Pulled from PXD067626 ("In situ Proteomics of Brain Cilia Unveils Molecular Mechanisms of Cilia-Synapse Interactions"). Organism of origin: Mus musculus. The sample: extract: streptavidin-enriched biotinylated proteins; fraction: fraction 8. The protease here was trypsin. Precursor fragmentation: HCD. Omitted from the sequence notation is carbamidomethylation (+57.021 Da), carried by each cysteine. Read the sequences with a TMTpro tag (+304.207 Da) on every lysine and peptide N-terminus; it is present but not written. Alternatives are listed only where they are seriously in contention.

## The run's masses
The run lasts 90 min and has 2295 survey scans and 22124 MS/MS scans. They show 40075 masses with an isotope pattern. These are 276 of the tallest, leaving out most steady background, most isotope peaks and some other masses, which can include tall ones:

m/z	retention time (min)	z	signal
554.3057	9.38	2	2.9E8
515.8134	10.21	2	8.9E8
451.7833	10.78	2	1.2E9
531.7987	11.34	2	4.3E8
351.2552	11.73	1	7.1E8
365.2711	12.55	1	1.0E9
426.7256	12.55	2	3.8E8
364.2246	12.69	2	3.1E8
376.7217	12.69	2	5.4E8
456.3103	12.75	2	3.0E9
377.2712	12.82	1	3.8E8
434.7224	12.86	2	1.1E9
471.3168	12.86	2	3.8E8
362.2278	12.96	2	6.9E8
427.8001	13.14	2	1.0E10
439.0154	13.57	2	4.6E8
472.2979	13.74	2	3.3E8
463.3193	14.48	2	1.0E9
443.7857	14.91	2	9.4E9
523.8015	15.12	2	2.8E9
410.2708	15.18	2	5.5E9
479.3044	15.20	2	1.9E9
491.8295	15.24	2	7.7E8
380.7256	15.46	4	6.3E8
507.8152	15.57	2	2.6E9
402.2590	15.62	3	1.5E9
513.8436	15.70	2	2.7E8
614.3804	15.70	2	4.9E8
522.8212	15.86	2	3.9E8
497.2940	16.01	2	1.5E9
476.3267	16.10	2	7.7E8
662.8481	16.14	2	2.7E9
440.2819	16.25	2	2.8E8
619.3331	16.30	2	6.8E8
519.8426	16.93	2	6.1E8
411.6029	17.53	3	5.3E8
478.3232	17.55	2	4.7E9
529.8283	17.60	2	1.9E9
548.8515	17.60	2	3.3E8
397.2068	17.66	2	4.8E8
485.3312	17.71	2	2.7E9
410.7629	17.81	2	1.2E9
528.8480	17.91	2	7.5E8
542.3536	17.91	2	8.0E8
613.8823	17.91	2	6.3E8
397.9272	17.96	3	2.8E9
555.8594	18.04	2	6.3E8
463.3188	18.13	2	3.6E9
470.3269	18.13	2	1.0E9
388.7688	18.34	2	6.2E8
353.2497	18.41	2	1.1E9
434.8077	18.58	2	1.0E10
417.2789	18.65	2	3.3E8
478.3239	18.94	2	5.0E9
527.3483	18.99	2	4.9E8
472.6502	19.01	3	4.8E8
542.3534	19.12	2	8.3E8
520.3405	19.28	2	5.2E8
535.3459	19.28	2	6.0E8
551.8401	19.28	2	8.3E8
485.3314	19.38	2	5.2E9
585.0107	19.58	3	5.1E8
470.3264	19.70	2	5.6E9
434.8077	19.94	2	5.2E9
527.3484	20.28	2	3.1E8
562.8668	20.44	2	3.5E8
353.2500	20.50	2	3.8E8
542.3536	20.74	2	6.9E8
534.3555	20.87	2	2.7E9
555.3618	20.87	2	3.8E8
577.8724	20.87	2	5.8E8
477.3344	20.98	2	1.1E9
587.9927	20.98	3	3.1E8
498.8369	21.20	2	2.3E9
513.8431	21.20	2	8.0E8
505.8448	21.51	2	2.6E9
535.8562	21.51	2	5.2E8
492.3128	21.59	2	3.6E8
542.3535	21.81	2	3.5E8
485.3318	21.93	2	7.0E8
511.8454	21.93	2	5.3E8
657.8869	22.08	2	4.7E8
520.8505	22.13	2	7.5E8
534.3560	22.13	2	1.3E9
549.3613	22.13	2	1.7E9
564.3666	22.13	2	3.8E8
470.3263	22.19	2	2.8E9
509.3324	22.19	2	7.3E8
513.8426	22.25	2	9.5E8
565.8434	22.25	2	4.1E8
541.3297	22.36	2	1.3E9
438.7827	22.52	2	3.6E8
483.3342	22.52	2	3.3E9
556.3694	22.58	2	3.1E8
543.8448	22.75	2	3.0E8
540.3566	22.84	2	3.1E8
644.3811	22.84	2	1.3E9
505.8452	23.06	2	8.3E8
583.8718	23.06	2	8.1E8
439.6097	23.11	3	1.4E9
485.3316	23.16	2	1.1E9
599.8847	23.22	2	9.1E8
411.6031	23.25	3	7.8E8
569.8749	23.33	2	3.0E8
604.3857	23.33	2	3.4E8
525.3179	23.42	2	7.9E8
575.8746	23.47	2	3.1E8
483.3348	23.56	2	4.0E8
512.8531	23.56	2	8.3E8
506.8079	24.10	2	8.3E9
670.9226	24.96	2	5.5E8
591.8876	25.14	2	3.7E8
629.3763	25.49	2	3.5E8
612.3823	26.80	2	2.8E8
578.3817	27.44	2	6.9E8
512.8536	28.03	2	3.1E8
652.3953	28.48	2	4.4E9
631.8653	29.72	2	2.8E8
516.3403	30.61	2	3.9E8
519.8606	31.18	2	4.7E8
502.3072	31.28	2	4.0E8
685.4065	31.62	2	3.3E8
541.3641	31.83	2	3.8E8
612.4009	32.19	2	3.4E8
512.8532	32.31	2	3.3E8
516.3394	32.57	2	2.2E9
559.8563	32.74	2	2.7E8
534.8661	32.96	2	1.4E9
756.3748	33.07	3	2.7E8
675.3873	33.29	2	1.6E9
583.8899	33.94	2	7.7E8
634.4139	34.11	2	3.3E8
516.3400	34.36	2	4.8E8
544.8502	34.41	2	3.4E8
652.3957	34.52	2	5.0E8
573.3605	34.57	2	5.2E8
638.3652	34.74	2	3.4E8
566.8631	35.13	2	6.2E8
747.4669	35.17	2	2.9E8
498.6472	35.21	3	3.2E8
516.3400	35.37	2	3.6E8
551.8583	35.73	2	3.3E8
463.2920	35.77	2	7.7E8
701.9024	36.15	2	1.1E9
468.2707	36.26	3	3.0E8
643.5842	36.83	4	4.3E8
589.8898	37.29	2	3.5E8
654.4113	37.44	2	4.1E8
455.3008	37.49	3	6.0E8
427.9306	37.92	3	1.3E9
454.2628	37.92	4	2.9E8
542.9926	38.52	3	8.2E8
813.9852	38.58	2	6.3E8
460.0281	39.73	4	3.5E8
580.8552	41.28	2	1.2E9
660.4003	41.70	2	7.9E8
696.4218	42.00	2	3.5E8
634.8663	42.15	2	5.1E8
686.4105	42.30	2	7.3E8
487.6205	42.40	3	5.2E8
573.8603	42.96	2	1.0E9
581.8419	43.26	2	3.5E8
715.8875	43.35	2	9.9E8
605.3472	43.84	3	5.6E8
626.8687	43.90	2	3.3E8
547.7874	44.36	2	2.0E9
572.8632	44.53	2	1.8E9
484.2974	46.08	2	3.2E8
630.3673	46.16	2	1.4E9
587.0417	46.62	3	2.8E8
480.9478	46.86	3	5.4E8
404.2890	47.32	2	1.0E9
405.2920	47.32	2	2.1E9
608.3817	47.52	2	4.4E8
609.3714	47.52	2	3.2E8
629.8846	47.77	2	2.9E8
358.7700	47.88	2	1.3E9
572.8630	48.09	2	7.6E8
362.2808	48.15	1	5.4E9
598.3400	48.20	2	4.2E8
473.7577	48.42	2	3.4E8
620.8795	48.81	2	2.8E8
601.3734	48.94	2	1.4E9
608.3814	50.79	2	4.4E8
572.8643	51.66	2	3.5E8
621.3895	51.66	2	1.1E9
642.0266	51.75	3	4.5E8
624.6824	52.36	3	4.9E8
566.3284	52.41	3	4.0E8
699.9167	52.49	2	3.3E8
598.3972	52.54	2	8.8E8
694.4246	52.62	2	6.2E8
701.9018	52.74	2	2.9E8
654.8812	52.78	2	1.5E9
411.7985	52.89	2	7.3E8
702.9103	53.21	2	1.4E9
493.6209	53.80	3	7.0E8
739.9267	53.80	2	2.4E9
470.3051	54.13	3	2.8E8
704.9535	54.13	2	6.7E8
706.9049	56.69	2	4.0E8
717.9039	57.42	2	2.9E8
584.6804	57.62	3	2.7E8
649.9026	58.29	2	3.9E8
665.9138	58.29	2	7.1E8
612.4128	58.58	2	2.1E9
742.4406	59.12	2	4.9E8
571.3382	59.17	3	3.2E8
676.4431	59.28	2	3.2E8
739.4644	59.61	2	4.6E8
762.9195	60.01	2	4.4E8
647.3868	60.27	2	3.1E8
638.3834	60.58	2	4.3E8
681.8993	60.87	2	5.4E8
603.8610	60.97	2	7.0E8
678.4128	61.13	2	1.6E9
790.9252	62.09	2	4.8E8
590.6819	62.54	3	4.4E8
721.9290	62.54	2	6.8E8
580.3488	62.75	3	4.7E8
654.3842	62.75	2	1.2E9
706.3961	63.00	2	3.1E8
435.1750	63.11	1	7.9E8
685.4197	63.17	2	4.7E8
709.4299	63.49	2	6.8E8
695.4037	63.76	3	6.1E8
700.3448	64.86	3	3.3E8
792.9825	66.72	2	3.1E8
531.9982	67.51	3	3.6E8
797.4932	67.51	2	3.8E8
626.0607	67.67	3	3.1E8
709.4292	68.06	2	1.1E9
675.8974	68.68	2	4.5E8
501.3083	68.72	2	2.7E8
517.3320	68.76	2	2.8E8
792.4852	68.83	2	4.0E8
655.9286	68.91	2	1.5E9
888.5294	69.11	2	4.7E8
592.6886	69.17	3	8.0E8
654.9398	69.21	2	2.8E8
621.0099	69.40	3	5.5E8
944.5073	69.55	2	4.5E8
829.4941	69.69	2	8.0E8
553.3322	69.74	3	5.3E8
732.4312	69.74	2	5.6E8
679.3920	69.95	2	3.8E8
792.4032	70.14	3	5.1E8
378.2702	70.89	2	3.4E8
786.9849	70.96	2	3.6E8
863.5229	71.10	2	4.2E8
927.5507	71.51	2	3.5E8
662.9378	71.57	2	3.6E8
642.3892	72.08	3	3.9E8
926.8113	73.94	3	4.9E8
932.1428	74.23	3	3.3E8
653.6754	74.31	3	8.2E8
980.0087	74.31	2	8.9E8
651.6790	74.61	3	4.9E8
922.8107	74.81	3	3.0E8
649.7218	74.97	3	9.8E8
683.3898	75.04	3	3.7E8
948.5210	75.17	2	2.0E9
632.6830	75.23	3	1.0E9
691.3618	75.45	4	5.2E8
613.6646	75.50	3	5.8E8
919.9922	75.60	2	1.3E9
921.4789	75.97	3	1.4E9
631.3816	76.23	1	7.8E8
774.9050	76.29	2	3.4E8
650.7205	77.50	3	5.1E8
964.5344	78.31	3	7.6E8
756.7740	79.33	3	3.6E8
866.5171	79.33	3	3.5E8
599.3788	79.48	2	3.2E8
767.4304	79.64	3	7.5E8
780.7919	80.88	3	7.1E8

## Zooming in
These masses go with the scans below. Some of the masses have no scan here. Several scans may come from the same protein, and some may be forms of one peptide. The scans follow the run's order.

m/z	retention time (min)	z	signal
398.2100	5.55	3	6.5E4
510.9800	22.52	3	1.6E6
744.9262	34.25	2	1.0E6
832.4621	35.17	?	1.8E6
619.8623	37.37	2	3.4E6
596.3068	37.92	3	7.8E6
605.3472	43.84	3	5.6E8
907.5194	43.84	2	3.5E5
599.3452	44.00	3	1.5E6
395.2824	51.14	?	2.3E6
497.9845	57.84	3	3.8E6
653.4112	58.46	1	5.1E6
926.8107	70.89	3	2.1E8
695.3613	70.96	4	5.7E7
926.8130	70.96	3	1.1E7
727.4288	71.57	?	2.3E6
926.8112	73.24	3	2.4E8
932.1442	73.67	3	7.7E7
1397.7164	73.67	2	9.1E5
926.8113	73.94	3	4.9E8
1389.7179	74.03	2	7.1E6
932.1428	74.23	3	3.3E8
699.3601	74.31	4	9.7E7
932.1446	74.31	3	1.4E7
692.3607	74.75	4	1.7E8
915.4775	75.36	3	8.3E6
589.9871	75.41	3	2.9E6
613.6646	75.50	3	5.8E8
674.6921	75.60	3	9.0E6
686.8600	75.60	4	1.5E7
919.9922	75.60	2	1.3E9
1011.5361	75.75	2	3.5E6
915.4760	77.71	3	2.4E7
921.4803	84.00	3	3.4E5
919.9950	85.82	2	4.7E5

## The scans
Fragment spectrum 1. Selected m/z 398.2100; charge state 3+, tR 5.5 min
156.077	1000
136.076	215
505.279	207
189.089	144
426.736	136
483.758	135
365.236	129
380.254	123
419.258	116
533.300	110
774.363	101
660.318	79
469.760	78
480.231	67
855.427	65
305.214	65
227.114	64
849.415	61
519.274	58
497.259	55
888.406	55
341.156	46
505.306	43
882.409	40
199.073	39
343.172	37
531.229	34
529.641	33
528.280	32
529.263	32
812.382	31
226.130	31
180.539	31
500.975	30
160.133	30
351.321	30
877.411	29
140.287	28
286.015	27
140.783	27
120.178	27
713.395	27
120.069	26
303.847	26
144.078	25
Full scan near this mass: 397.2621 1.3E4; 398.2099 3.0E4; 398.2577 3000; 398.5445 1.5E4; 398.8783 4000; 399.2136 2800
Interpretation: NNYRNAH
P(correct): 0.99
Protein: Streptavidin (P22629, Streptomyces avidinii), a common contaminant
Peaks accounted for: {"y1": 156.077, "immonium Y": 136.076, "b4++": 426.736, "b5++": 483.758, "b1": 419.258, "b2": 533.300, "y6": 774.363, "y5": 660.318, "y4-NH3": 480.231, "intact tag": 305.214, "y2": 227.114, "b6++": 519.274, "y4": 497.259, "y3": 341.156, "a2": 505.306}

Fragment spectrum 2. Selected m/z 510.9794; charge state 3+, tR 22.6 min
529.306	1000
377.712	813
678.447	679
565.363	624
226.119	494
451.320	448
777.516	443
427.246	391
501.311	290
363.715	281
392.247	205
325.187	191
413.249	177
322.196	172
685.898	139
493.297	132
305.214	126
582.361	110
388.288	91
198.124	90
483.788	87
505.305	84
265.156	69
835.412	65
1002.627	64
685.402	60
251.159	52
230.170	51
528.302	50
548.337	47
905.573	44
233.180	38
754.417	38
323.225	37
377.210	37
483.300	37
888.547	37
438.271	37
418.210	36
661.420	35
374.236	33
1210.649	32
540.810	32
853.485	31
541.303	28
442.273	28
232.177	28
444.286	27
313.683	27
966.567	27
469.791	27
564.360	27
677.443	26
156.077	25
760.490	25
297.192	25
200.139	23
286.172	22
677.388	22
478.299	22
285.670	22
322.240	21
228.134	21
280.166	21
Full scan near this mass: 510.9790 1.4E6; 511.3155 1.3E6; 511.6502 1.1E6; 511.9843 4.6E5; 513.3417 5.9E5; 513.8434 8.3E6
Interpretation: SHPQVLNK
P(correct): 0.99
Protein: Neurochondrin (Ncdn, Q9Z0E0)
Peaks accounted for: {"b2": 529.306, "b4++": 377.712, "y3": 678.447, "y2": 565.363, "internal PQ": 226.119, "y1": 451.320, "y4": 777.516, "b5++": 427.246, "a2": 501.311, "b1": 392.247, "internal PQV": 325.187, "intact tag": 305.214, "internal PQ-CO": 198.124, "b6++": 483.788, "precursor-NH3+++": 505.305, "b2++": 265.156, "y6": 1002.627, "y2-NH3": 548.337, "y5": 905.573, "b4": 754.417, "y5-NH3": 888.547, "internal PQVL": 438.271, "y3-NH3": 661.420, "b7++": 540.810, "b5": 853.485, "b3++": 313.683, "b6": 966.567, "y4-NH3": 760.490, "internal QV-CO": 200.139, "internal QV": 228.134}

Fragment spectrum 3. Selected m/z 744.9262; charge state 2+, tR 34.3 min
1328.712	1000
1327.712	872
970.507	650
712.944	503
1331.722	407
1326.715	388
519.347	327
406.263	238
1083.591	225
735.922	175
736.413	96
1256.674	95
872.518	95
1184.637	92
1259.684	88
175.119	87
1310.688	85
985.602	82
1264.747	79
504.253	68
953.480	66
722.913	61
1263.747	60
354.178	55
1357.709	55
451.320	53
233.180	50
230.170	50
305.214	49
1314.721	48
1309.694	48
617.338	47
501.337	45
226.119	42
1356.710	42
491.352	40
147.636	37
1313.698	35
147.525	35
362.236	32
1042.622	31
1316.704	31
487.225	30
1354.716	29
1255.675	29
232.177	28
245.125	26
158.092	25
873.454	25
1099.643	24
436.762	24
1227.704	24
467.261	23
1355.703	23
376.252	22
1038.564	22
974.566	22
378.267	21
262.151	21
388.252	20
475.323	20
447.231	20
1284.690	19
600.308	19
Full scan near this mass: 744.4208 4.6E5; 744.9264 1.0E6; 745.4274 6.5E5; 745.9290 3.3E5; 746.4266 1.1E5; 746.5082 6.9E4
Interpretation: TLPQQLGGQSR
P(correct): 0.99
Protein: Cytosolic carboxypeptidase 1 (Agtpbp1, Q641K1)
Peaks accounted for: {"y9": 970.507, "b2": 519.347, "b1": 406.263, "y10": 1083.591, "precursor-H2O++": 735.922, "precursor-NH3++": 736.413, "b5": 872.518, "y1": 175.119, "b6": 985.602, "y5": 504.253, "y9-NH3": 953.480, "internal PQQ": 354.178, "intact tag": 305.214, "y6": 617.338, "b2-H2O": 501.337, "a2": 491.352, "b7": 1042.622, "y5-NH3": 487.225, "y2-NH3": 245.125, "y1-NH3": 158.092, "y8": 873.454, "b8": 1099.643, "b9": 1227.704, "internal LPQQ": 467.261, "a1": 378.267, "y2": 262.151, "y4": 447.231, "y6-NH3": 600.308}

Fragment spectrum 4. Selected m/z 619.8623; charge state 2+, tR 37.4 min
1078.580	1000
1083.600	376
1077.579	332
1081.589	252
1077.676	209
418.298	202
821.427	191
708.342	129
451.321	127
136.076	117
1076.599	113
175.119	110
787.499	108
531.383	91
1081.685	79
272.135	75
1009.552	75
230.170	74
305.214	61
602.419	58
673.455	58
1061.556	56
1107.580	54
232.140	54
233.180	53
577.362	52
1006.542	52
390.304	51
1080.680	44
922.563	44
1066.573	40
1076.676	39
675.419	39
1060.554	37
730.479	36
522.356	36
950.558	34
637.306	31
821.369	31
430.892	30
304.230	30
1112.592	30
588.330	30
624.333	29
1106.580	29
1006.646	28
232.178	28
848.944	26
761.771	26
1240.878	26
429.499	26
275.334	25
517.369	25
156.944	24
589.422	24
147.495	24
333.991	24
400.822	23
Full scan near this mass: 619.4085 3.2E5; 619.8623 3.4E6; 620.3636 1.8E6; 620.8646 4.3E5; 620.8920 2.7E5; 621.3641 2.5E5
Interpretation: LIAAGGYNR
P(correct): 0.99
Protein: Influenza virus NS1A-binding protein homolog (Ivns1abp, Q920Q8)
Peaks accounted for: {"b1": 418.298, "y8": 821.427, "y7": 708.342, "immonium Y": 136.076, "y1": 175.119, "b6": 787.499, "b2": 531.383, "y2-NH3": 272.135, "intact tag": 305.214, "b3": 602.419, "b4": 673.455, "a1": 390.304, "a7": 922.563, "b5": 730.479, "b7": 950.558, "y6": 637.306}

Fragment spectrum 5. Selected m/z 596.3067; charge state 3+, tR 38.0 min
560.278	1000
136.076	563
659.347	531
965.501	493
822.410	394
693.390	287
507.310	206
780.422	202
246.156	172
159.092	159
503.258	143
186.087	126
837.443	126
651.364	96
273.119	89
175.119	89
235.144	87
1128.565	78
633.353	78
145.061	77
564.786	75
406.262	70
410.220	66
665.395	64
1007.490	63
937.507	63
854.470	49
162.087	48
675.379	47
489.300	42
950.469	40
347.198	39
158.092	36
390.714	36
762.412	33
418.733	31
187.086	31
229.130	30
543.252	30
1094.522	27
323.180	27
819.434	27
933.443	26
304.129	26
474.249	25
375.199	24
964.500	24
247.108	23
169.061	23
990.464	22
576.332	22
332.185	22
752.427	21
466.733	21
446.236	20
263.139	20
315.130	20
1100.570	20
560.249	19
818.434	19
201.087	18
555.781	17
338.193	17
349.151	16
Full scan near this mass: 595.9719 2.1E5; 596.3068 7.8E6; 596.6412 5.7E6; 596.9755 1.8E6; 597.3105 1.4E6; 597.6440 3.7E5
Interpretation: TTWSGQYVGGAEAR
P(correct): 0.99
Protein: Streptavidin (P22629, Streptomyces avidinii), a common contaminant
Peaks accounted for: {"y6": 560.278, "immonium Y": 136.076, "y7": 659.347, "b6": 965.501, "y8": 822.410, "b3": 693.390, "b2": 507.310, "b4": 780.422, "y2": 246.156, "immonium W": 159.092, "y5": 503.258, "internal GQ": 186.087, "b5": 837.443, "internal SGQ": 273.119, "y1": 175.119, "internal YV-CO": 235.144, "b7": 1128.565, "internal SG": 145.061, "b1": 406.262, "a3": 665.395, "y10": 1007.490, "a6": 937.507, "b3-H2O": 675.379, "b2-H2O": 489.300, "y9": 950.469, "y1-NH3": 158.092, "b4-H2O": 762.412, "y2-NH3": 229.130, "y6-NH3": 543.252, "y11": 1094.522, "b5-H2O": 819.434, "y9-NH3": 933.443, "y3": 375.199, "y10-NH3": 990.464, "a4": 752.427, "y9-H2O++": 466.733, "y4": 446.236, "internal YV": 263.139, "internal GGAE": 315.130, "a7": 1100.570, "internal AE": 201.087, "internal GQY": 349.151}

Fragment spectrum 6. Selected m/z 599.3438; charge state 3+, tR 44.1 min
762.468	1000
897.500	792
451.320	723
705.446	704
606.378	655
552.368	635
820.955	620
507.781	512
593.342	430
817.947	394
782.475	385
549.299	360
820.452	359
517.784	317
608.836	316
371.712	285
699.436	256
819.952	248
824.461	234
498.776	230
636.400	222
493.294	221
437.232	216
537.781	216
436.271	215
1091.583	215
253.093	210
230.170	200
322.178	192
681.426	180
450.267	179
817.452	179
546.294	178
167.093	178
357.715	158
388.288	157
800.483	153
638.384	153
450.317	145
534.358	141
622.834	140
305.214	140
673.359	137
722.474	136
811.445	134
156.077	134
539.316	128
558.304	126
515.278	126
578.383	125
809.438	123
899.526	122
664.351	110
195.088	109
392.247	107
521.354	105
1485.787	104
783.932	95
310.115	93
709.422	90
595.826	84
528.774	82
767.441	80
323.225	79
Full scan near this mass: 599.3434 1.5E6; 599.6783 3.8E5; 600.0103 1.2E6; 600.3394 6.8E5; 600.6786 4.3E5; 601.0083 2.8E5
Interpretation: STLVGHDT(-18.01)FTK
P(correct): 0.70
Alternative assignments: STLVGHD(-18.01)TFTK, 0.15
Too few site-determining ions to place the modification firmly.
Protein: Streptavidin (P22629, Streptomyces avidinii), a common contaminant
Peaks accounted for (first sequence): {"b5": 762.468, "y5": 897.500, "y1": 451.320, "b4": 705.446, "b3": 606.378, "y2": 552.368, "b7++": 507.781, "precursor-H2O+++": 593.342, "y4": 782.475, "b8++": 549.299, "y6++": 517.784, "y3": 699.436, "b7-H2O++": 498.776, "b2": 493.294, "y7-NH3++": 537.781, "y7": 1091.583, "internal HD": 253.093, "y3-H2O": 681.426, "b6++": 450.267, "y7++": 546.294, "internal GH-CO": 167.093, "y2-H2O": 534.358, "b9++": 622.834, "intact tag": 305.214, "b10++": 673.359, "a3": 578.383, "b6": 899.526, "b10-H2O++": 664.351, "internal GH": 195.088, "b1": 392.247, "internal GHD": 310.115, "y8++": 595.826}

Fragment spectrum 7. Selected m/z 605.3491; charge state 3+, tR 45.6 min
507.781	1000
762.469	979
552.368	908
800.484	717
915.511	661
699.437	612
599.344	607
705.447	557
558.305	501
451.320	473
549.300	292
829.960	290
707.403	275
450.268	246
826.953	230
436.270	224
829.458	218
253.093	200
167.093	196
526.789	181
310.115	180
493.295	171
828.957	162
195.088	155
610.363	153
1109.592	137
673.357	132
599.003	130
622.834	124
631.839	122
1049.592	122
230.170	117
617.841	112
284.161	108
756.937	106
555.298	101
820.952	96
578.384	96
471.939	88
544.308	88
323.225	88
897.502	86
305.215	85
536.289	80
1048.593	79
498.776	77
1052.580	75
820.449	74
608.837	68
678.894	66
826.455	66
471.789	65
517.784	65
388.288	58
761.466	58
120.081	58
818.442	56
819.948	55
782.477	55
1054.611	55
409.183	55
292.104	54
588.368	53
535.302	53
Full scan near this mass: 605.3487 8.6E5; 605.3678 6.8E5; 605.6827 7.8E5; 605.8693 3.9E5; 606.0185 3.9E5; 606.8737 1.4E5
Interpretation: STLVGHDTFTK
P(correct): 0.99
Protein: Streptavidin (P22629, Streptomyces avidinii), a common contaminant
Peaks accounted for: {"b7++": 507.781, "b5": 762.469, "y2": 552.368, "y4": 800.484, "y5": 915.511, "y3": 699.437, "precursor-H2O+++": 599.344, "b4": 705.447, "b8++": 558.305, "y1": 451.320, "b8-H2O++": 549.300, "b6++": 450.268, "internal HD": 253.093, "internal GH-CO": 167.093, "y6++": 526.789, "internal GHD": 310.115, "b2": 493.295, "internal GH": 195.088, "y7": 1109.592, "b10-H2O++": 673.357, "b9-H2O++": 622.834, "b9++": 631.839, "y7++": 555.298, "a3": 578.384, "y5-H2O": 897.502, "intact tag": 305.215, "b7-H2O++": 498.776, "y6": 1052.580, "y6-H2O++": 517.784, "immonium F": 120.081, "y4-H2O": 782.477, "internal VGHD": 409.183, "b3-H2O": 588.368}

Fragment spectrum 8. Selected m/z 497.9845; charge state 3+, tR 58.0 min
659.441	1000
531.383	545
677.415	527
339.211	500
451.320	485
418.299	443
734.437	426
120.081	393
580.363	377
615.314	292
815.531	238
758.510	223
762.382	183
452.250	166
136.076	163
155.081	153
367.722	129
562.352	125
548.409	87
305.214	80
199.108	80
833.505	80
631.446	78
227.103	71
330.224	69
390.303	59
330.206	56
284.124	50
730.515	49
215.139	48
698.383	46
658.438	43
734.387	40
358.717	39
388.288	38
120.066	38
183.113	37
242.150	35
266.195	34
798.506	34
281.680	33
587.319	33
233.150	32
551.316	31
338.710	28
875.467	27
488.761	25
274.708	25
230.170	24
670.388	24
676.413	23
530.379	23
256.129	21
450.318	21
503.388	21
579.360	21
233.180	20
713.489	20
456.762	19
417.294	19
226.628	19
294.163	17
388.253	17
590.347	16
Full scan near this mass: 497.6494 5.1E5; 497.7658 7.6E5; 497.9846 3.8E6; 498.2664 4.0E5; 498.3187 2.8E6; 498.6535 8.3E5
Interpretation: LLQVGPEK
P(correct): 0.99
Protein: Neurochondrin (Ncdn, Q9Z0E0)
Peaks accounted for: {"b3": 659.441, "b2": 531.383, "y3": 677.415, "y3++": 339.211, "y1": 451.320, "b1": 418.299, "y4": 734.437, "y2": 580.363, "b5": 815.531, "b4": 758.510, "internal GP": 155.081, "y4++": 367.722, "y2-H2O": 562.352, "intact tag": 305.214, "internal PE-CO": 199.108, "y5": 833.505, "a3": 631.446, "internal PE": 227.103, "a1": 390.303, "y3-H2O++": 330.206, "internal GPE": 284.124, "a4": 730.515, "y4-H2O++": 358.717, "internal LQ": 242.150, "b5-NH3": 798.506, "y2-H2O++": 281.680, "a2": 503.388}

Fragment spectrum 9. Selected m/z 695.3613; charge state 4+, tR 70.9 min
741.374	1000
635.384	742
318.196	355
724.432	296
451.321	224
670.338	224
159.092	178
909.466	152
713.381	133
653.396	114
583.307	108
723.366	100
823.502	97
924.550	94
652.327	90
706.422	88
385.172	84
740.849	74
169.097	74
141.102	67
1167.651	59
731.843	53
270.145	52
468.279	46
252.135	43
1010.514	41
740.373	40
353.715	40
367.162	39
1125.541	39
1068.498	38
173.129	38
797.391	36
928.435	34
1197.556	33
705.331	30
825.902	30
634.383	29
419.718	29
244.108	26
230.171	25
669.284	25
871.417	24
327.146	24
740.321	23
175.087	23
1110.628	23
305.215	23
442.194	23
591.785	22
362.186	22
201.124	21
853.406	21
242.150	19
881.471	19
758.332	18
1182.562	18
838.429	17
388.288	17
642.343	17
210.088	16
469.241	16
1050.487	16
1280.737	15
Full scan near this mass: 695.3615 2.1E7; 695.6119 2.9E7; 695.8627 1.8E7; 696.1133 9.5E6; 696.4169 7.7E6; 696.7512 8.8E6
Interpretation: YDSAPATDGSGTALGWTVAW(+15.99)K
P(correct): 0.90
Protein: Streptavidin (P22629, Streptomyces avidinii), a common contaminant
Peaks accounted for: {"b4": 741.374, "y2-H2O": 635.384, "y3": 724.432, "y1": 451.321, "b3": 670.338, "immonium W": 159.092, "b6": 909.466, "a4": 713.381, "y2": 653.396, "b2": 583.307, "b4-H2O": 723.366, "y4": 823.502, "y5": 924.550, "b3-H2O": 652.327, "y3-H2O": 706.422, "internal PATD": 385.172, "internal AP": 169.097, "internal AP-CO": 141.102, "y7": 1167.651, "internal PAT": 270.145, "b1": 468.279, "internal PAT-H2O": 252.135, "b7": 1010.514, "b8": 1125.541, "internal TV-CO": 173.129, "internal GW": 244.108, "y6": 1110.628, "intact tag": 305.215, "internal PATDG": 442.194, "internal TV": 201.124, "internal ALG": 242.150, "a6": 881.471, "b9": 1182.562, "b5": 838.429, "a3": 642.343, "y8": 1280.737}

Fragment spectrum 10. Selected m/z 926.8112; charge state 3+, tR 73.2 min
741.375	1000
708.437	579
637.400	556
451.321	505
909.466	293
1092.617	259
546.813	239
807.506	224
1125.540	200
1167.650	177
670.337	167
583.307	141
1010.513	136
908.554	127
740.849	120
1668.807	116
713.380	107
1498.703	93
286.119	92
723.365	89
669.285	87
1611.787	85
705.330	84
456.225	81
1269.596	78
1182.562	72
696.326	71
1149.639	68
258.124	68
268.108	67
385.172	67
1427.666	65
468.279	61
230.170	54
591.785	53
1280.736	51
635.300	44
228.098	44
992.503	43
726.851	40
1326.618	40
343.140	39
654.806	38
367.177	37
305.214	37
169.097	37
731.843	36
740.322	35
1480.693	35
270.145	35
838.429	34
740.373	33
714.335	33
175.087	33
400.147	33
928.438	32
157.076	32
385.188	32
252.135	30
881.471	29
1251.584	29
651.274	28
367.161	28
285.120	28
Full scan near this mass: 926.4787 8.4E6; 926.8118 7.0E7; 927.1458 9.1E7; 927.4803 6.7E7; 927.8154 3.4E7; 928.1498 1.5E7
The same neutral mass as scan 9, in a different charge state, but 2 min later. A modification may sit on another residue here, which would move the fragments between the two sites. The peaks in common include scan 9's b5, b6, b7, b8, b9, y1, y7 and y8.
Interpretation: YDSAPATDGSGTALGW(+15.99)TVAWK
P(correct): 0.90
Protein: Streptavidin (P22629, Streptomyces avidinii), a common contaminant
Peaks accounted for: {"b4": 741.375, "y3": 708.437, "y2": 637.400, "y1": 451.321, "b6": 909.466, "y6-H2O": 1092.617, "y6-H2O++": 546.813, "y4": 807.506, "b8": 1125.540, "y7": 1167.650, "b3": 670.337, "b2": 583.307, "b7": 1010.513, "y5": 908.554, "b15": 1668.807, "a4": 713.380, "b13": 1498.703, "b4-H2O": 723.365, "b14": 1611.787, "b10": 1269.596, "b9": 1182.562, "y7-H2O": 1149.639, "internal AW": 258.124, "internal PATD": 385.172, "b12": 1427.666, "b1": 468.279, "y8": 1280.736, "b7-H2O": 992.503, "b11": 1326.618, "intact tag": 305.214, "internal AP": 169.097, "b13-H2O": 1480.693, "internal PAT": 270.145, "b5": 838.429, "internal PAT-H2O": 252.135, "a6": 881.471, "b10-H2O": 1251.584}

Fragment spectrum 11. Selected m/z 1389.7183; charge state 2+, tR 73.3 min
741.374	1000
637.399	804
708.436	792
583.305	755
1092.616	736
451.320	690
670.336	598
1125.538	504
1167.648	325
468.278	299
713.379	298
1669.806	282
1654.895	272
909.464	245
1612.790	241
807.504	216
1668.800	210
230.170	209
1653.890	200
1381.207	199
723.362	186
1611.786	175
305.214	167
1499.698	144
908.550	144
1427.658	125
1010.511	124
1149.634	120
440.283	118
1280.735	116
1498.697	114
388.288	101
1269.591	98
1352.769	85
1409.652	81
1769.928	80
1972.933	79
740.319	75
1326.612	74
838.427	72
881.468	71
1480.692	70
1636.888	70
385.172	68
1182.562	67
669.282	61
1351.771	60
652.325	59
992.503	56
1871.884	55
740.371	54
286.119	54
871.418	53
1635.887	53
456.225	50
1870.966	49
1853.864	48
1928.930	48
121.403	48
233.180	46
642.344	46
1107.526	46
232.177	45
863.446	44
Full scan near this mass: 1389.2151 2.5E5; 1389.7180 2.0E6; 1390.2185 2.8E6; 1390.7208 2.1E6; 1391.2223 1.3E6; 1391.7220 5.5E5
Same neutral mass as scan 9, in a different charge state, but 2 min later. A modification may sit on another residue here, which would move the fragments between the two sites. The peaks in common include scan 9's b5, b6, b7, b8, b9, y1, y7 and y8.
Interpretation: YDSAPATDGSGTALGW(+15.99)TVAWK
P(correct): 0.90
Protein: Streptavidin (P22629, Streptomyces avidinii), a common contaminant
Peaks accounted for: {"b4": 741.374, "y2": 637.399, "y3": 708.436, "b2": 583.305, "y6-H2O": 1092.616, "y1": 451.320, "b3": 670.336, "b8": 1125.538, "y7": 1167.648, "b1": 468.278, "a4": 713.379, "b15 isotope": 1669.806, "y13 isotope": 1654.895, "b6": 909.464, "b14 isotope": 1612.790, "y4": 807.504, "b15": 1668.800, "y13": 1653.890, "precursor-NH3++": 1381.207, "b4-H2O": 723.362, "b14": 1611.786, "intact tag": 305.214, "b13 isotope": 1499.698, "y5": 908.550, "b12": 1427.658, "b7": 1010.511, "y7-H2O": 1149.634, "a1": 440.283, "y8": 1280.735, "b13": 1498.697, "b10": 1269.591, "y9 isotope": 1352.769, "b12-H2O": 1409.652, "b11": 1326.612, "b5": 838.427, "a6": 881.468, "b13-H2O": 1480.692, "y13-H2O isotope": 1636.888, "internal PATD": 385.172, "b9": 1182.562, "y9": 1351.771, "b3-H2O": 652.325, "b7-H2O": 992.503, "y13-H2O": 1635.887, "a3": 642.344, "b8-H2O": 1107.526}

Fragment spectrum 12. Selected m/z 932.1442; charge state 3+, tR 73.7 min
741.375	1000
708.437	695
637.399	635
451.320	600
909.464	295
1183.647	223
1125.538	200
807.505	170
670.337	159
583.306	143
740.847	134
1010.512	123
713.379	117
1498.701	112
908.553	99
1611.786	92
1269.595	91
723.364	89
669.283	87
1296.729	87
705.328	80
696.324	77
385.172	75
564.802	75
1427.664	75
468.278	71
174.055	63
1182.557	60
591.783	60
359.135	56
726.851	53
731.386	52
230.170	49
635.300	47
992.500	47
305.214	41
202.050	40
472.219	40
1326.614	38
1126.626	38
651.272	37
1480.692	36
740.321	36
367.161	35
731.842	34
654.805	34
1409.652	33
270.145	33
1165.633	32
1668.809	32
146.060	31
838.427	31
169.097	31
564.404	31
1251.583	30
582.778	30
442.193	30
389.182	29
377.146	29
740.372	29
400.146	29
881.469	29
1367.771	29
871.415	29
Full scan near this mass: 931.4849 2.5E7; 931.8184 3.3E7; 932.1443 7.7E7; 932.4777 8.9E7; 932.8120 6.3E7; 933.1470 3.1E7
Relative to scan 11, this peptide measures about 15.99 Da heavier. The peaks in common include that scan's b13, b14, b15, y1, y2, y3, y4 and y5. Moved by the same mass: that scan's y7 to 1183.647, y8 to 1296.729, y9 to 1367.771.
Interpretation: YDSAPATDGSGTALGW(+31.99)TVAWK
P(correct): 0.90
Protein: Streptavidin (P22629, Streptomyces avidinii), a common contaminant
Peaks accounted for: {"b4": 741.375, "y3": 708.437, "y2": 637.399, "y1": 451.320, "b6": 909.464, "y7": 1183.647, "b8": 1125.538, "y4": 807.505, "b3": 670.337, "b2": 583.306, "b7": 1010.512, "a4": 713.379, "b13": 1498.701, "y5": 908.553, "b14": 1611.786, "b10": 1269.595, "b4-H2O": 723.364, "y8": 1296.729, "internal PATD": 385.172, "b12": 1427.664, "b1": 468.278, "b9": 1182.557, "internal GW(+31.99)T-H2O": 359.135, "b7-H2O": 992.500, "intact tag": 305.214, "b11": 1326.614, "y6": 1126.626, "b13-H2O": 1480.692, "b12-H2O": 1409.652, "internal PAT": 270.145, "y7-H2O": 1165.633, "b15": 1668.809, "b5": 838.427, "internal AP": 169.097, "b10-H2O": 1251.583, "internal PATDG": 442.193, "internal LGW(+31.99)": 389.182, "internal GW(+31.99)T": 377.146, "a6": 881.469, "y9": 1367.771}

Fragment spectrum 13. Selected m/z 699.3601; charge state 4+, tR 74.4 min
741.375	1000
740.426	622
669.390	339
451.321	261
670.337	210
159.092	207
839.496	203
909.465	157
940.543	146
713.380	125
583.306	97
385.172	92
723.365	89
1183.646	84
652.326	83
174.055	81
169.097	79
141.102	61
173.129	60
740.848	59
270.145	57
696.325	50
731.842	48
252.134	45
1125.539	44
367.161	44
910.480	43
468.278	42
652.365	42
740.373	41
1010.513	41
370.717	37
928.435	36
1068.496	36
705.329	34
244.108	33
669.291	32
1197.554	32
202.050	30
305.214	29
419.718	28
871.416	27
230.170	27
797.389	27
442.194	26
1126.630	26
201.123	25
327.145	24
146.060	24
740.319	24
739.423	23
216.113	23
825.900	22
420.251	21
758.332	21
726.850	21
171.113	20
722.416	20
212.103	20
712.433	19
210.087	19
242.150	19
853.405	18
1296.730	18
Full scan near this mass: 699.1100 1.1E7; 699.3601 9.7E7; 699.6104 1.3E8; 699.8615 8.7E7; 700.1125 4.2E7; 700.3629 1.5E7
Same neutral mass as scan 12, at another charge. A modification may sit on another residue here, which would move the fragments between the two sites. Recurring here: scan 12's b4, b6, b7, b8, y1, y6, y7 and y8.
Interpretation: YDSAPATDGSGTALGWTVAW(+31.99)K
P(correct): 0.90
Protein: Streptavidin (P22629, Streptomyces avidinii), a common contaminant
Peaks accounted for: {"b4": 741.375, "y3": 740.426, "y2": 669.390, "y1": 451.321, "b3": 670.337, "immonium W": 159.092, "y4": 839.496, "b6": 909.465, "y5": 940.543, "a4": 713.380, "b2": 583.306, "internal PATD": 385.172, "b4-H2O": 723.365, "y7": 1183.646, "b3-H2O": 652.326, "internal AP": 169.097, "internal AP-CO": 141.102, "internal TV-CO": 173.129, "internal PAT": 270.145, "internal PAT-H2O": 252.134, "b8": 1125.539, "b1": 468.278, "y2-NH3": 652.365, "b7": 1010.513, "y3++": 370.717, "internal GW": 244.108, "intact tag": 305.214, "internal PATDG": 442.194, "y6": 1126.630, "internal TV": 201.123, "internal GW-CO": 216.113, "y4++": 420.251, "internal LG": 171.113, "y3-H2O": 722.416, "internal ALG": 242.150, "y8": 1296.730}

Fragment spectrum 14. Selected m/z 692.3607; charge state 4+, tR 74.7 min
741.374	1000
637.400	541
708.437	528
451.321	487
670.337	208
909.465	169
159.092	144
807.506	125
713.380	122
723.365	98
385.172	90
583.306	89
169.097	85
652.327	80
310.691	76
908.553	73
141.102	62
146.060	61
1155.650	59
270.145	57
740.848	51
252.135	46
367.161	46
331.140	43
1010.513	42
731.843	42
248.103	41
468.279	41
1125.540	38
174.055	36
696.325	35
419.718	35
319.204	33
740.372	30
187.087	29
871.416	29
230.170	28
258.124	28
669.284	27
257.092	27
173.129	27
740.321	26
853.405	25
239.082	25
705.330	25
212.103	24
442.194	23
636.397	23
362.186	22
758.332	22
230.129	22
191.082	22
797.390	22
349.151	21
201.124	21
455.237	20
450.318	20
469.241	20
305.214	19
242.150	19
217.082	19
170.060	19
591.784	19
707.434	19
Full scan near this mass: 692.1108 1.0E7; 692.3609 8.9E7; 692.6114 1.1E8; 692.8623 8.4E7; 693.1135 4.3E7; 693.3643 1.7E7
Against scan 10, this peptide measures about 12.00 Da lighter. The peaks in common include that scan's b6, b7, b8, y1, y2, y3, y4 and y5. Shifted by that mass: scan 10's y7 to 1155.650.
Interpretation: YDSAPATDGSGTALGW(+3.99)TVAWK
P(correct): 0.85
Protein: Streptavidin (P22629, Streptomyces avidinii), a common contaminant
Peaks accounted for: {"b4": 741.374, "y2": 637.400, "y3": 708.437, "y1": 451.321, "b3": 670.337, "b6": 909.465, "immonium W": 159.092, "y4": 807.506, "a4": 713.380, "b4-H2O": 723.365, "internal PATD": 385.172, "b2": 583.306, "internal AP": 169.097, "b3-H2O": 652.327, "y2-NH3++": 310.691, "y5": 908.553, "internal AP-CO": 141.102, "y7": 1155.650, "internal PAT": 270.145, "internal PAT-H2O": 252.135, "internal GW(+3.99)T-H2O": 331.140, "b7": 1010.513, "internal GW(+3.99)": 248.103, "b1": 468.279, "b8": 1125.540, "y2++": 319.204, "internal AW": 258.124, "internal TV-CO": 173.129, "internal PATDG": 442.194, "internal AW-CO": 230.129, "internal GW(+3.99)T": 349.151, "internal TV": 201.124, "intact tag": 305.214, "internal ALG": 242.150, "internal TD": 217.082}

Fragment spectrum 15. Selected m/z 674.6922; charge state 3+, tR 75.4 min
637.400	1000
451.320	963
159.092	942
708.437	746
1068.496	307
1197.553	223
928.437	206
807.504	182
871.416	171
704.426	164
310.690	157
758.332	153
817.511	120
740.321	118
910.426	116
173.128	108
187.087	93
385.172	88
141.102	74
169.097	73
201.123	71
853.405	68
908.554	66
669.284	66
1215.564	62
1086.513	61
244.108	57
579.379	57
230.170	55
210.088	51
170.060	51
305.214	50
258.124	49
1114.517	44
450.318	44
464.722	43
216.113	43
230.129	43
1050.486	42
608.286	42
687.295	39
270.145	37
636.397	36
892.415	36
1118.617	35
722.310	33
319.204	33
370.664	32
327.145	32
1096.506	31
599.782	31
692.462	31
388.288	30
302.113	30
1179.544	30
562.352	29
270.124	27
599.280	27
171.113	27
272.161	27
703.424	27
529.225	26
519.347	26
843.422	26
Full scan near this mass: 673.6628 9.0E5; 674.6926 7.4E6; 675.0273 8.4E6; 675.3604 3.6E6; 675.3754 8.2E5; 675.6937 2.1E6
Compared with scan 14, the neutral mass is about 744.36 Da lighter. Recurring here: that scan's y1, y2, y2++, y3, y4 and y5.
Interpretation: GS(+79.97)GTALGWTVAWK
P(correct): 0.98
Protein: Streptavidin (P22629, Streptomyces avidinii), a common contaminant
Peaks accounted for: {"y2": 637.400, "y1": 451.320, "immonium W": 159.092, "y3": 708.437, "b9-H2O": 1197.553, "b7": 928.437, "y4": 807.504, "b6": 871.416, "y2-NH3++": 310.690, "b5": 758.332, "b5-H2O": 740.321, "b7-H2O": 910.426, "internal TV-CO": 173.128, "internal TV": 201.123, "b6-H2O": 853.405, "y5": 908.554, "b4-H2O": 669.284, "b9": 1215.564, "internal GW": 244.108, "intact tag": 305.214, "internal AW": 258.124, "b8": 1114.517, "internal GW-CO": 216.113, "internal AW-CO": 230.129, "b4": 687.295, "y2++": 319.204, "b8-H2O": 1096.506, "internal LG": 171.113, "internal TVA": 272.161, "b2": 529.225, "a6": 843.422}

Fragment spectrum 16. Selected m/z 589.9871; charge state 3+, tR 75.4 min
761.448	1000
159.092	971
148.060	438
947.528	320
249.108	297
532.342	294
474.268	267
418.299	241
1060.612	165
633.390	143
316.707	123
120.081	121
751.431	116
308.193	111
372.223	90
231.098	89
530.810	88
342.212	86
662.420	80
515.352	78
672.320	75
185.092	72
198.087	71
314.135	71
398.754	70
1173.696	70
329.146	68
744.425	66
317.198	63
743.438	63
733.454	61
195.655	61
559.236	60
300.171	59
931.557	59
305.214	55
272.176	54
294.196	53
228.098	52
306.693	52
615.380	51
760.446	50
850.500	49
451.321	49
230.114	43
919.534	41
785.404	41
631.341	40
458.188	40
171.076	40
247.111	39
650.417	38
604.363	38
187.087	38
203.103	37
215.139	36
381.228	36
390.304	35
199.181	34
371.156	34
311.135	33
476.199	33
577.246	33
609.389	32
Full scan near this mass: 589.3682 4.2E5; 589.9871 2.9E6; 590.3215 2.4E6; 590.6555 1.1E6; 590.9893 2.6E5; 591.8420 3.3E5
Interpretation: INTQWLLTSGTTE
P(correct): 0.99
Protein: Streptavidin (P22629, Streptomyces avidinii), a common contaminant
Peaks accounted for: {"b4": 761.448, "immonium W": 159.092, "y1": 148.060, "b5": 947.528, "y2": 249.108, "b2": 532.342, "b1": 418.299, "b6": 1060.612, "b3": 633.390, "y2-H2O": 231.098, "internal TT-H2O": 185.092, "b7": 1173.696, "b4-NH3": 744.425, "b4-H2O": 743.438, "a4": 733.454, "internal WL": 300.171, "intact tag": 305.214, "internal WL-CO": 272.176, "b3-H2O": 615.380, "internal TQ": 230.114, "a5": 919.534, "internal TT": 203.103, "internal LT": 215.139, "a1": 390.304, "y5-H2O": 476.199, "y6-H2O": 577.246}

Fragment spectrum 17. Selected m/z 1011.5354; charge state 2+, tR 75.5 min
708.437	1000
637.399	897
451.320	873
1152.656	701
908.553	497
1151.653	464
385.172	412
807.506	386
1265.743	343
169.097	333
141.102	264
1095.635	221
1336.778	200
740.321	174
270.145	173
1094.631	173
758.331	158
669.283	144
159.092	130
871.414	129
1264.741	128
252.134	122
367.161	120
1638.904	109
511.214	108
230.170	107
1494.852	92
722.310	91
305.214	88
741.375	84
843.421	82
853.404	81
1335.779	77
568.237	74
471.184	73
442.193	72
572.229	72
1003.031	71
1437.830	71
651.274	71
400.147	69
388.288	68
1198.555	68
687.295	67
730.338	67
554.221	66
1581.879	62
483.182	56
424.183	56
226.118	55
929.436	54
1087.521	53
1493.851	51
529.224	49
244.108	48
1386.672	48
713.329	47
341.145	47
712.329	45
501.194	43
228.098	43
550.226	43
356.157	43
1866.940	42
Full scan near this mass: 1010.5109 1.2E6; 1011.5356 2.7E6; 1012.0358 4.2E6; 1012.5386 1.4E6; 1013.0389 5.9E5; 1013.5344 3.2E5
The same neutral mass as scan 15, in a different charge state and at about the same time. Recurring here: scan 15's y1, y2, y3, y4 and y5.
Interpretation: GS(+79.97)GTALGWTVAWK
P(correct): 0.99
Protein: Streptavidin (P22629, Streptomyces avidinii), a common contaminant
Peaks accounted for: {"y3": 708.437, "y2": 637.399, "y1": 451.320, "y5": 908.553, "y7": 1151.653, "y4": 807.506, "y6 isotope": 1095.635, "b5-H2O": 740.321, "y6": 1094.631, "immonium W": 159.092, "y8": 1264.741, "intact tag": 305.214, "b6-H2O": 853.404, "y9": 1335.779, "precursor-NH3++": 1003.031, "y11": 1493.851, "internal GW": 244.108}

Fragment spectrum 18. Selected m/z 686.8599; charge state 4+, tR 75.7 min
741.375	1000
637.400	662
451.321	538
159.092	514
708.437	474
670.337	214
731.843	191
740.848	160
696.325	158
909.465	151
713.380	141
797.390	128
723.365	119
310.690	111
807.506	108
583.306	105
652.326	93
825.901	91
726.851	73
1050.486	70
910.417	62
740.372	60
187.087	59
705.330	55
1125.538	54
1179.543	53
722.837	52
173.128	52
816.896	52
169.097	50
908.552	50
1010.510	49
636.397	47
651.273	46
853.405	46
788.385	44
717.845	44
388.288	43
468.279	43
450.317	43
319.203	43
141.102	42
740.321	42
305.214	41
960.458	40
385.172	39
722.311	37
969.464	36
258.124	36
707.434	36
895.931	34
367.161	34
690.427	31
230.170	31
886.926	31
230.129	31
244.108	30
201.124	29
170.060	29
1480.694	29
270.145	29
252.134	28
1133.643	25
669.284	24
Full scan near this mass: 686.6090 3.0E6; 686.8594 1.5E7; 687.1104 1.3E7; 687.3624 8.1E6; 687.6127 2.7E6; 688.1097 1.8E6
Interpretation: YDSAPATDGSGT(-18.01)ALGWTVAWK
P(correct): 0.50
Alternative assignments: YDSAPATDGS(-18.01)GTALGWTVAWK, 0.35
Too few site-determining ions to place the modification firmly.
Protein: Streptavidin (P22629, Streptomyces avidinii), a common contaminant
Peaks accounted for (first sequence): {"b4": 741.375, "y2": 637.400, "y1": 451.321, "immonium W": 159.092, "y3": 708.437, "b3": 670.337, "b6": 909.465, "a4": 713.380, "b4-H2O": 723.365, "y2-NH3++": 310.690, "y4": 807.506, "b2": 583.306, "b3-H2O": 652.326, "b8": 1125.538, "internal TV-CO": 173.128, "internal AP": 169.097, "y5": 908.552, "b7": 1010.510, "b1": 468.279, "y2++": 319.203, "internal AP-CO": 141.102, "intact tag": 305.214, "internal PATD": 385.172, "internal AW": 258.124, "y3-H2O": 690.427, "internal AW-CO": 230.129, "internal GW": 244.108, "internal TV": 201.124, "b13": 1480.694, "internal PAT": 270.145, "internal PAT-H2O": 252.134, "y7-H2O": 1133.643}

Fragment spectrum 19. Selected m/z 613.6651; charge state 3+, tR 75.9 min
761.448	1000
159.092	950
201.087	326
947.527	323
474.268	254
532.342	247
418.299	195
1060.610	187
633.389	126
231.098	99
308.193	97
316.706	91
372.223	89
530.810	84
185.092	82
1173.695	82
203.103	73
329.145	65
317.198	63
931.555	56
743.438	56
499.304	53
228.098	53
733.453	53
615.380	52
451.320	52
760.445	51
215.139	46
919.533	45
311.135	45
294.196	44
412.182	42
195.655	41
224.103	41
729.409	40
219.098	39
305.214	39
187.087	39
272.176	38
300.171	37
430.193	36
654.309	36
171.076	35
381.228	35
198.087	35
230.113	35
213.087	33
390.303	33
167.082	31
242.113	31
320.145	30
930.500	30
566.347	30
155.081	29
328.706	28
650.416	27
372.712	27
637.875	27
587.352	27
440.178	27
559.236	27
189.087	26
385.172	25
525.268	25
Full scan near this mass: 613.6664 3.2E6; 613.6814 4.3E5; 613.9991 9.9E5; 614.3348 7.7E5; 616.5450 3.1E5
Relative to scan 16, this peptide measures about 71.03 Da heavier. Shared peaks include that scan's b1, b2, b3, b4, b5, b6 and b7. Shifted by that mass: scan 16's y1 to 219.098 (y2 here), y2 to 320.145 (y3 here).
Interpretation: INTQWLLTSGTTEA
P(correct): 0.99
Protein: Streptavidin (P22629, Streptomyces avidinii), a common contaminant
Peaks accounted for: {"b4": 761.448, "immonium W": 159.092, "y2-H2O": 201.087, "b5": 947.527, "b2": 532.342, "b1": 418.299, "b6": 1060.610, "b3": 633.389, "internal TE": 231.098, "internal TT-H2O": 185.092, "b7": 1173.695, "internal TT": 203.103, "b4-H2O": 743.438, "a4": 733.453, "b3-H2O": 615.380, "internal LT": 215.139, "a5": 919.533, "y2": 219.098, "intact tag": 305.214, "internal WL-CO": 272.176, "internal WL": 300.171, "internal TS-H2O": 171.076, "internal TQ": 230.113, "internal TE-H2O": 213.087, "a1": 390.303, "y3": 320.145, "b5-NH3": 930.500, "internal TS": 189.087}

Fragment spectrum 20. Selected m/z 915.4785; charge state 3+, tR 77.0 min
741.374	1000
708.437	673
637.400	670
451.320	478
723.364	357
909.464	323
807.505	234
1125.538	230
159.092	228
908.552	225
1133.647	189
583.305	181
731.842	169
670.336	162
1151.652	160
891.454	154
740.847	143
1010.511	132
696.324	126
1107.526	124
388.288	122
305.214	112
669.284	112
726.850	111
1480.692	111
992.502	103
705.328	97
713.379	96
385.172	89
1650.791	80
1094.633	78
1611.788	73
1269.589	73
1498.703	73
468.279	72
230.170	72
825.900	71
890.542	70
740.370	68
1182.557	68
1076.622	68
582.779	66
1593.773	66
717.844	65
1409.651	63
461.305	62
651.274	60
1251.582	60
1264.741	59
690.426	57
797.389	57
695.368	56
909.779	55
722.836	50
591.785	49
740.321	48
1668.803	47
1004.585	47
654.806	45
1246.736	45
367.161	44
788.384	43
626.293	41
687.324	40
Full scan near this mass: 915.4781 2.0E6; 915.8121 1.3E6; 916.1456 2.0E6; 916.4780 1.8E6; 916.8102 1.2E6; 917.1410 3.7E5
Interpretation: no reliable match

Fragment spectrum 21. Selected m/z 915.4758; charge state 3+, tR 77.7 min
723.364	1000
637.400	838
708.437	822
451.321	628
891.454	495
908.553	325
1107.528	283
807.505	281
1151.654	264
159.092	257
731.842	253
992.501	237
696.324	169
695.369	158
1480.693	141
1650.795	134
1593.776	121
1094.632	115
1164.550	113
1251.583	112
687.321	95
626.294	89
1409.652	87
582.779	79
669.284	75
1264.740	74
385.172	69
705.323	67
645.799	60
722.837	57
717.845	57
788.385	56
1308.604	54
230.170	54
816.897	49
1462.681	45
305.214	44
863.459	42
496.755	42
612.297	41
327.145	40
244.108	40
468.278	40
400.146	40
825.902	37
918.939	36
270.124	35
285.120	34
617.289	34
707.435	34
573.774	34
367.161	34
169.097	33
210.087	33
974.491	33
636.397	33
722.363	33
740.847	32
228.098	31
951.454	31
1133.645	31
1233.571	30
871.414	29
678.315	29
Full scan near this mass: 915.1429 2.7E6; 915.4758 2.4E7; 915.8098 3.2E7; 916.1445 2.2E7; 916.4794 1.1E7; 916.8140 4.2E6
Relative to scan 14, this peptide measures about 22.01 Da lighter. The peaks in common include scan 14's b1, y1, y2, y3, y4 and y5.
Interpretation: YDS(-18.01)APATDGSGTALGWTVAWK
P(correct): 0.55
Alternative assignments: YD(-18.01)SAPATDGSGTALGWTVAWK, 0.35
Too few site-determining ions to place the modification firmly.
Protein: Streptavidin (P22629, Streptomyces avidinii), a common contaminant
Peaks accounted for (first sequence): {"b4": 723.364, "y2": 637.400, "y3": 708.437, "y1": 451.321, "b6": 891.454, "y5": 908.553, "b8": 1107.528, "y4": 807.505, "y7": 1151.654, "immonium W": 159.092, "b7": 992.501, "a4": 695.369, "b13": 1480.693, "b15": 1650.795, "b14": 1593.776, "y6": 1094.632, "b9": 1164.550, "b10": 1251.583, "b12": 1409.652, "y8": 1264.740, "internal PATD": 385.172, "b11": 1308.604, "b13-H2O": 1462.681, "intact tag": 305.214, "a6": 863.459, "internal GW": 244.108, "b1": 468.278, "internal AP": 169.097, "b7-H2O": 974.491, "y7-H2O": 1133.645, "b10-H2O": 1233.571}

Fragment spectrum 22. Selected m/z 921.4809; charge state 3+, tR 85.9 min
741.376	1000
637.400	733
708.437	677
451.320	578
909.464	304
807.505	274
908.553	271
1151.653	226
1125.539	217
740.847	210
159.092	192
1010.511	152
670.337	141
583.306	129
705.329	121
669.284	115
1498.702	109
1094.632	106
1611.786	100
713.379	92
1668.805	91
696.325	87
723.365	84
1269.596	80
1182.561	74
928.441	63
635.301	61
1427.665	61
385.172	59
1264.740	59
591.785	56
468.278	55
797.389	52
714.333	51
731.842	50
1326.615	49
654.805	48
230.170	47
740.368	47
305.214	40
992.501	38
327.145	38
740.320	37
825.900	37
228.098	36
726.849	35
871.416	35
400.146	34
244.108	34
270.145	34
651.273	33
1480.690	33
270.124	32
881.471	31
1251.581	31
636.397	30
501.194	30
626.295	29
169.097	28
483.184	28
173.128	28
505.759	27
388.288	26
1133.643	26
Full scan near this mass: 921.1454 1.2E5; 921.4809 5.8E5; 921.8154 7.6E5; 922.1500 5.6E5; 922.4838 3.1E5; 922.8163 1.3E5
Against scan 14, this peptide measures about 3.99 Da lighter. Shared peaks include scan 14's b6, b7, b8, y1, y2, y3, y4 and y5. Shifted by that mass: scan 14's y7 to 1151.653.
Interpretation: YDSAPATDGSGTALGWTVAWK
P(correct): 0.99
Protein: Streptavidin (P22629, Streptomyces avidinii), a common contaminant
Peaks accounted for: {"b4": 741.376, "y2": 637.400, "y3": 708.437, "y1": 451.320, "b6": 909.464, "y4": 807.505, "y5": 908.553, "y7": 1151.653, "b8": 1125.539, "immonium W": 159.092, "b7": 1010.511, "b3": 670.337, "b2": 583.306, "b13": 1498.702, "y6": 1094.632, "b14": 1611.786, "a4": 713.379, "b15": 1668.805, "b4-H2O": 723.365, "b10": 1269.596, "b9": 1182.561, "b12": 1427.665, "internal PATD": 385.172, "y8": 1264.740, "b1": 468.278, "b11": 1326.615, "intact tag": 305.214, "b7-H2O": 992.501, "internal GW": 244.108, "internal PAT": 270.145, "b13-H2O": 1480.690, "a6": 881.471, "b10-H2O": 1251.581, "internal AP": 169.097, "y7-H2O": 1133.643}

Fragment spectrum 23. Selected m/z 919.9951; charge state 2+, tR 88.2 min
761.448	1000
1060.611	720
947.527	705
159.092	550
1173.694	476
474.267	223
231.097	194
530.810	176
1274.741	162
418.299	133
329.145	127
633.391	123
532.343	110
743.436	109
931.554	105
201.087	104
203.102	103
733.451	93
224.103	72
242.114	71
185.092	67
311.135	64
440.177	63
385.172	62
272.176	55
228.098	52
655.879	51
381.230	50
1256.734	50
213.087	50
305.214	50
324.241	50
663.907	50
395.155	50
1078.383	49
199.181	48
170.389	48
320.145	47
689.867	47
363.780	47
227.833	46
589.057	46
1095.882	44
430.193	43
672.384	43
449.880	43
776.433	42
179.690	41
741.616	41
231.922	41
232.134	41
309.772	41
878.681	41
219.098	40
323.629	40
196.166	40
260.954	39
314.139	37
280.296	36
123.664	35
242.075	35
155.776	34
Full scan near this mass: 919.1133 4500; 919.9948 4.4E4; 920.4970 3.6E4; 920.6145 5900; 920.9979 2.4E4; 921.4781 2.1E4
The same neutral mass as scan 19, at another charge, but 12 min later. The peaks in common include scan 19's b2, b3, b4, b5, b6, b7, y2 and y3.
Interpretation: INTQWLLTSGTTEA
P(correct): 0.99
Protein: Streptavidin (P22629, Streptomyces avidinii), a common contaminant
Peaks accounted for: {"b4": 761.448, "b6": 1060.611, "b5": 947.527, "immonium W": 159.092, "b7": 1173.694, "internal TE": 231.097, "b8": 1274.741, "b1": 418.299, "b3": 633.391, "b2": 532.343, "b4-H2O": 743.436, "y2-H2O": 201.087, "internal TT": 203.102, "a4": 733.451, "internal TT-H2O": 185.092, "b8-H2O": 1256.734, "internal TE-H2O": 213.087, "intact tag": 305.214, "y3": 320.145, "y2": 219.098}

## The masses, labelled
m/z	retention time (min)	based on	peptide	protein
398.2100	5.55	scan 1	NNYRNAH	Streptavidin (P22629) of Streptomyces avidinii, a contaminant
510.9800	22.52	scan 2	SHPQVLNK	Ncdn
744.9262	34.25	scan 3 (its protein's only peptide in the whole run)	TLPQQLGGQSR	Agtpbp1 (rests on one peptide)
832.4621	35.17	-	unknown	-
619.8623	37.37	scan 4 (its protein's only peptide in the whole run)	LIAAGGYNR	Ivns1abp (rests on one peptide)
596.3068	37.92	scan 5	TTWSGQYVGGAEAR	Streptavidin (P22629) of Streptomyces avidinii, a contaminant
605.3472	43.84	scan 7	STLVGHDTFTK	Streptavidin (P22629) of Streptomyces avidinii, a contaminant
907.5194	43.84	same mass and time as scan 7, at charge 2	STLVGHDTFTK	Streptavidin (P22629) of Streptomyces avidinii, a contaminant
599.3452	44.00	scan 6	STLVGHDT(-18.01)FTK (site uncertain)	Streptavidin (P22629) of Streptomyces avidinii, a contaminant
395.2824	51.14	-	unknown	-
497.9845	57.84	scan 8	LLQVGPEK	Ncdn
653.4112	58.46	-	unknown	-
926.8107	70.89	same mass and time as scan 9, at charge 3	YDSAPATDGSGTALGWTVAW(+15.99)K	Streptavidin (P22629) of Streptomyces avidinii, a contaminant
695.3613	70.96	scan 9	YDSAPATDGSGTALGWTVAW(+15.99)K	Streptavidin (P22629) of Streptomyces avidinii, a contaminant
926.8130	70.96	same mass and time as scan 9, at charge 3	YDSAPATDGSGTALGWTVAW(+15.99)K	Streptavidin (P22629) of Streptomyces avidinii, a contaminant
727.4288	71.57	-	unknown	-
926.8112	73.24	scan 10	YDSAPATDGSGTALGW(+15.99)TVAWK	Streptavidin (P22629) of Streptomyces avidinii, a contaminant
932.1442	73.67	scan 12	YDSAPATDGSGTALGW(+31.99)TVAWK	Streptavidin (P22629) of Streptomyces avidinii, a contaminant
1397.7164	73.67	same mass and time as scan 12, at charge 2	YDSAPATDGSGTALGW(+31.99)TVAWK	Streptavidin (P22629) of Streptomyces avidinii, a contaminant
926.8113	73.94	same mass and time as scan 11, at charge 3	YDSAPATDGSGTALGW(+15.99)TVAWK	Streptavidin (P22629) of Streptomyces avidinii, a contaminant
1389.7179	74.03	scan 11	YDSAPATDGSGTALGW(+15.99)TVAWK	Streptavidin (P22629) of Streptomyces avidinii, a contaminant
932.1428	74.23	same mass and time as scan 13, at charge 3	YDSAPATDGSGTALGWTVAW(+31.99)K	Streptavidin (P22629) of Streptomyces avidinii, a contaminant
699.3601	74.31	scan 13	YDSAPATDGSGTALGWTVAW(+31.99)K	Streptavidin (P22629) of Streptomyces avidinii, a contaminant
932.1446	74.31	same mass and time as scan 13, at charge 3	YDSAPATDGSGTALGWTVAW(+31.99)K	Streptavidin (P22629) of Streptomyces avidinii, a contaminant
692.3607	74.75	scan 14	YDSAPATDGSGTALGW(+3.99)TVAWK	Streptavidin (P22629) of Streptomyces avidinii, a contaminant
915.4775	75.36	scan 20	unknown	-
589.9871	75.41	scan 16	INTQWLLTSGTTE	Streptavidin (P22629) of Streptomyces avidinii, a contaminant
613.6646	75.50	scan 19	INTQWLLTSGTTEA	Streptavidin (P22629) of Streptomyces avidinii, a contaminant
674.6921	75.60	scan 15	GS(+79.97)GTALGWTVAWK	Streptavidin (P22629) of Streptomyces avidinii, a contaminant
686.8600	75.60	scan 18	YDSAPATDGSGT(-18.01)ALGWTVAWK (site uncertain)	Streptavidin (P22629) of Streptomyces avidinii, a contaminant
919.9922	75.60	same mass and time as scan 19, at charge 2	INTQWLLTSGTTEA	Streptavidin (P22629) of Streptomyces avidinii, a contaminant
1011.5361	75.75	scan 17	GS(+79.97)GTALGWTVAWK	Streptavidin (P22629) of Streptomyces avidinii, a contaminant
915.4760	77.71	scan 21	YDS(-18.01)APATDGSGTALGWTVAWK (site uncertain)	Streptavidin (P22629) of Streptomyces avidinii, a contaminant
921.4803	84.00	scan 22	YDSAPATDGSGTALGWTVAWK	Streptavidin (P22629) of Streptomyces avidinii, a contaminant
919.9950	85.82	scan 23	INTQWLLTSGTTEA	Streptavidin (P22629) of Streptomyces avidinii, a contaminant

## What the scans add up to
- Scans 1, 5, 6, 7, 9, 10, 11, 12, 13, 14, 15, 16, 17, 18, 19, 21, 22 and 23: 7 peptides of Streptavidin (P22629, Streptomyces avidinii), a common contaminant. These scans cover residues 84-111, 114-141 and 146-156 of its 183 residues.
- Scans 2 and 8: 2 peptides of Neurochondrin (Ncdn, Q9Z0E0). These scans cover residues 122-129 and 379-386 of its 729 residues.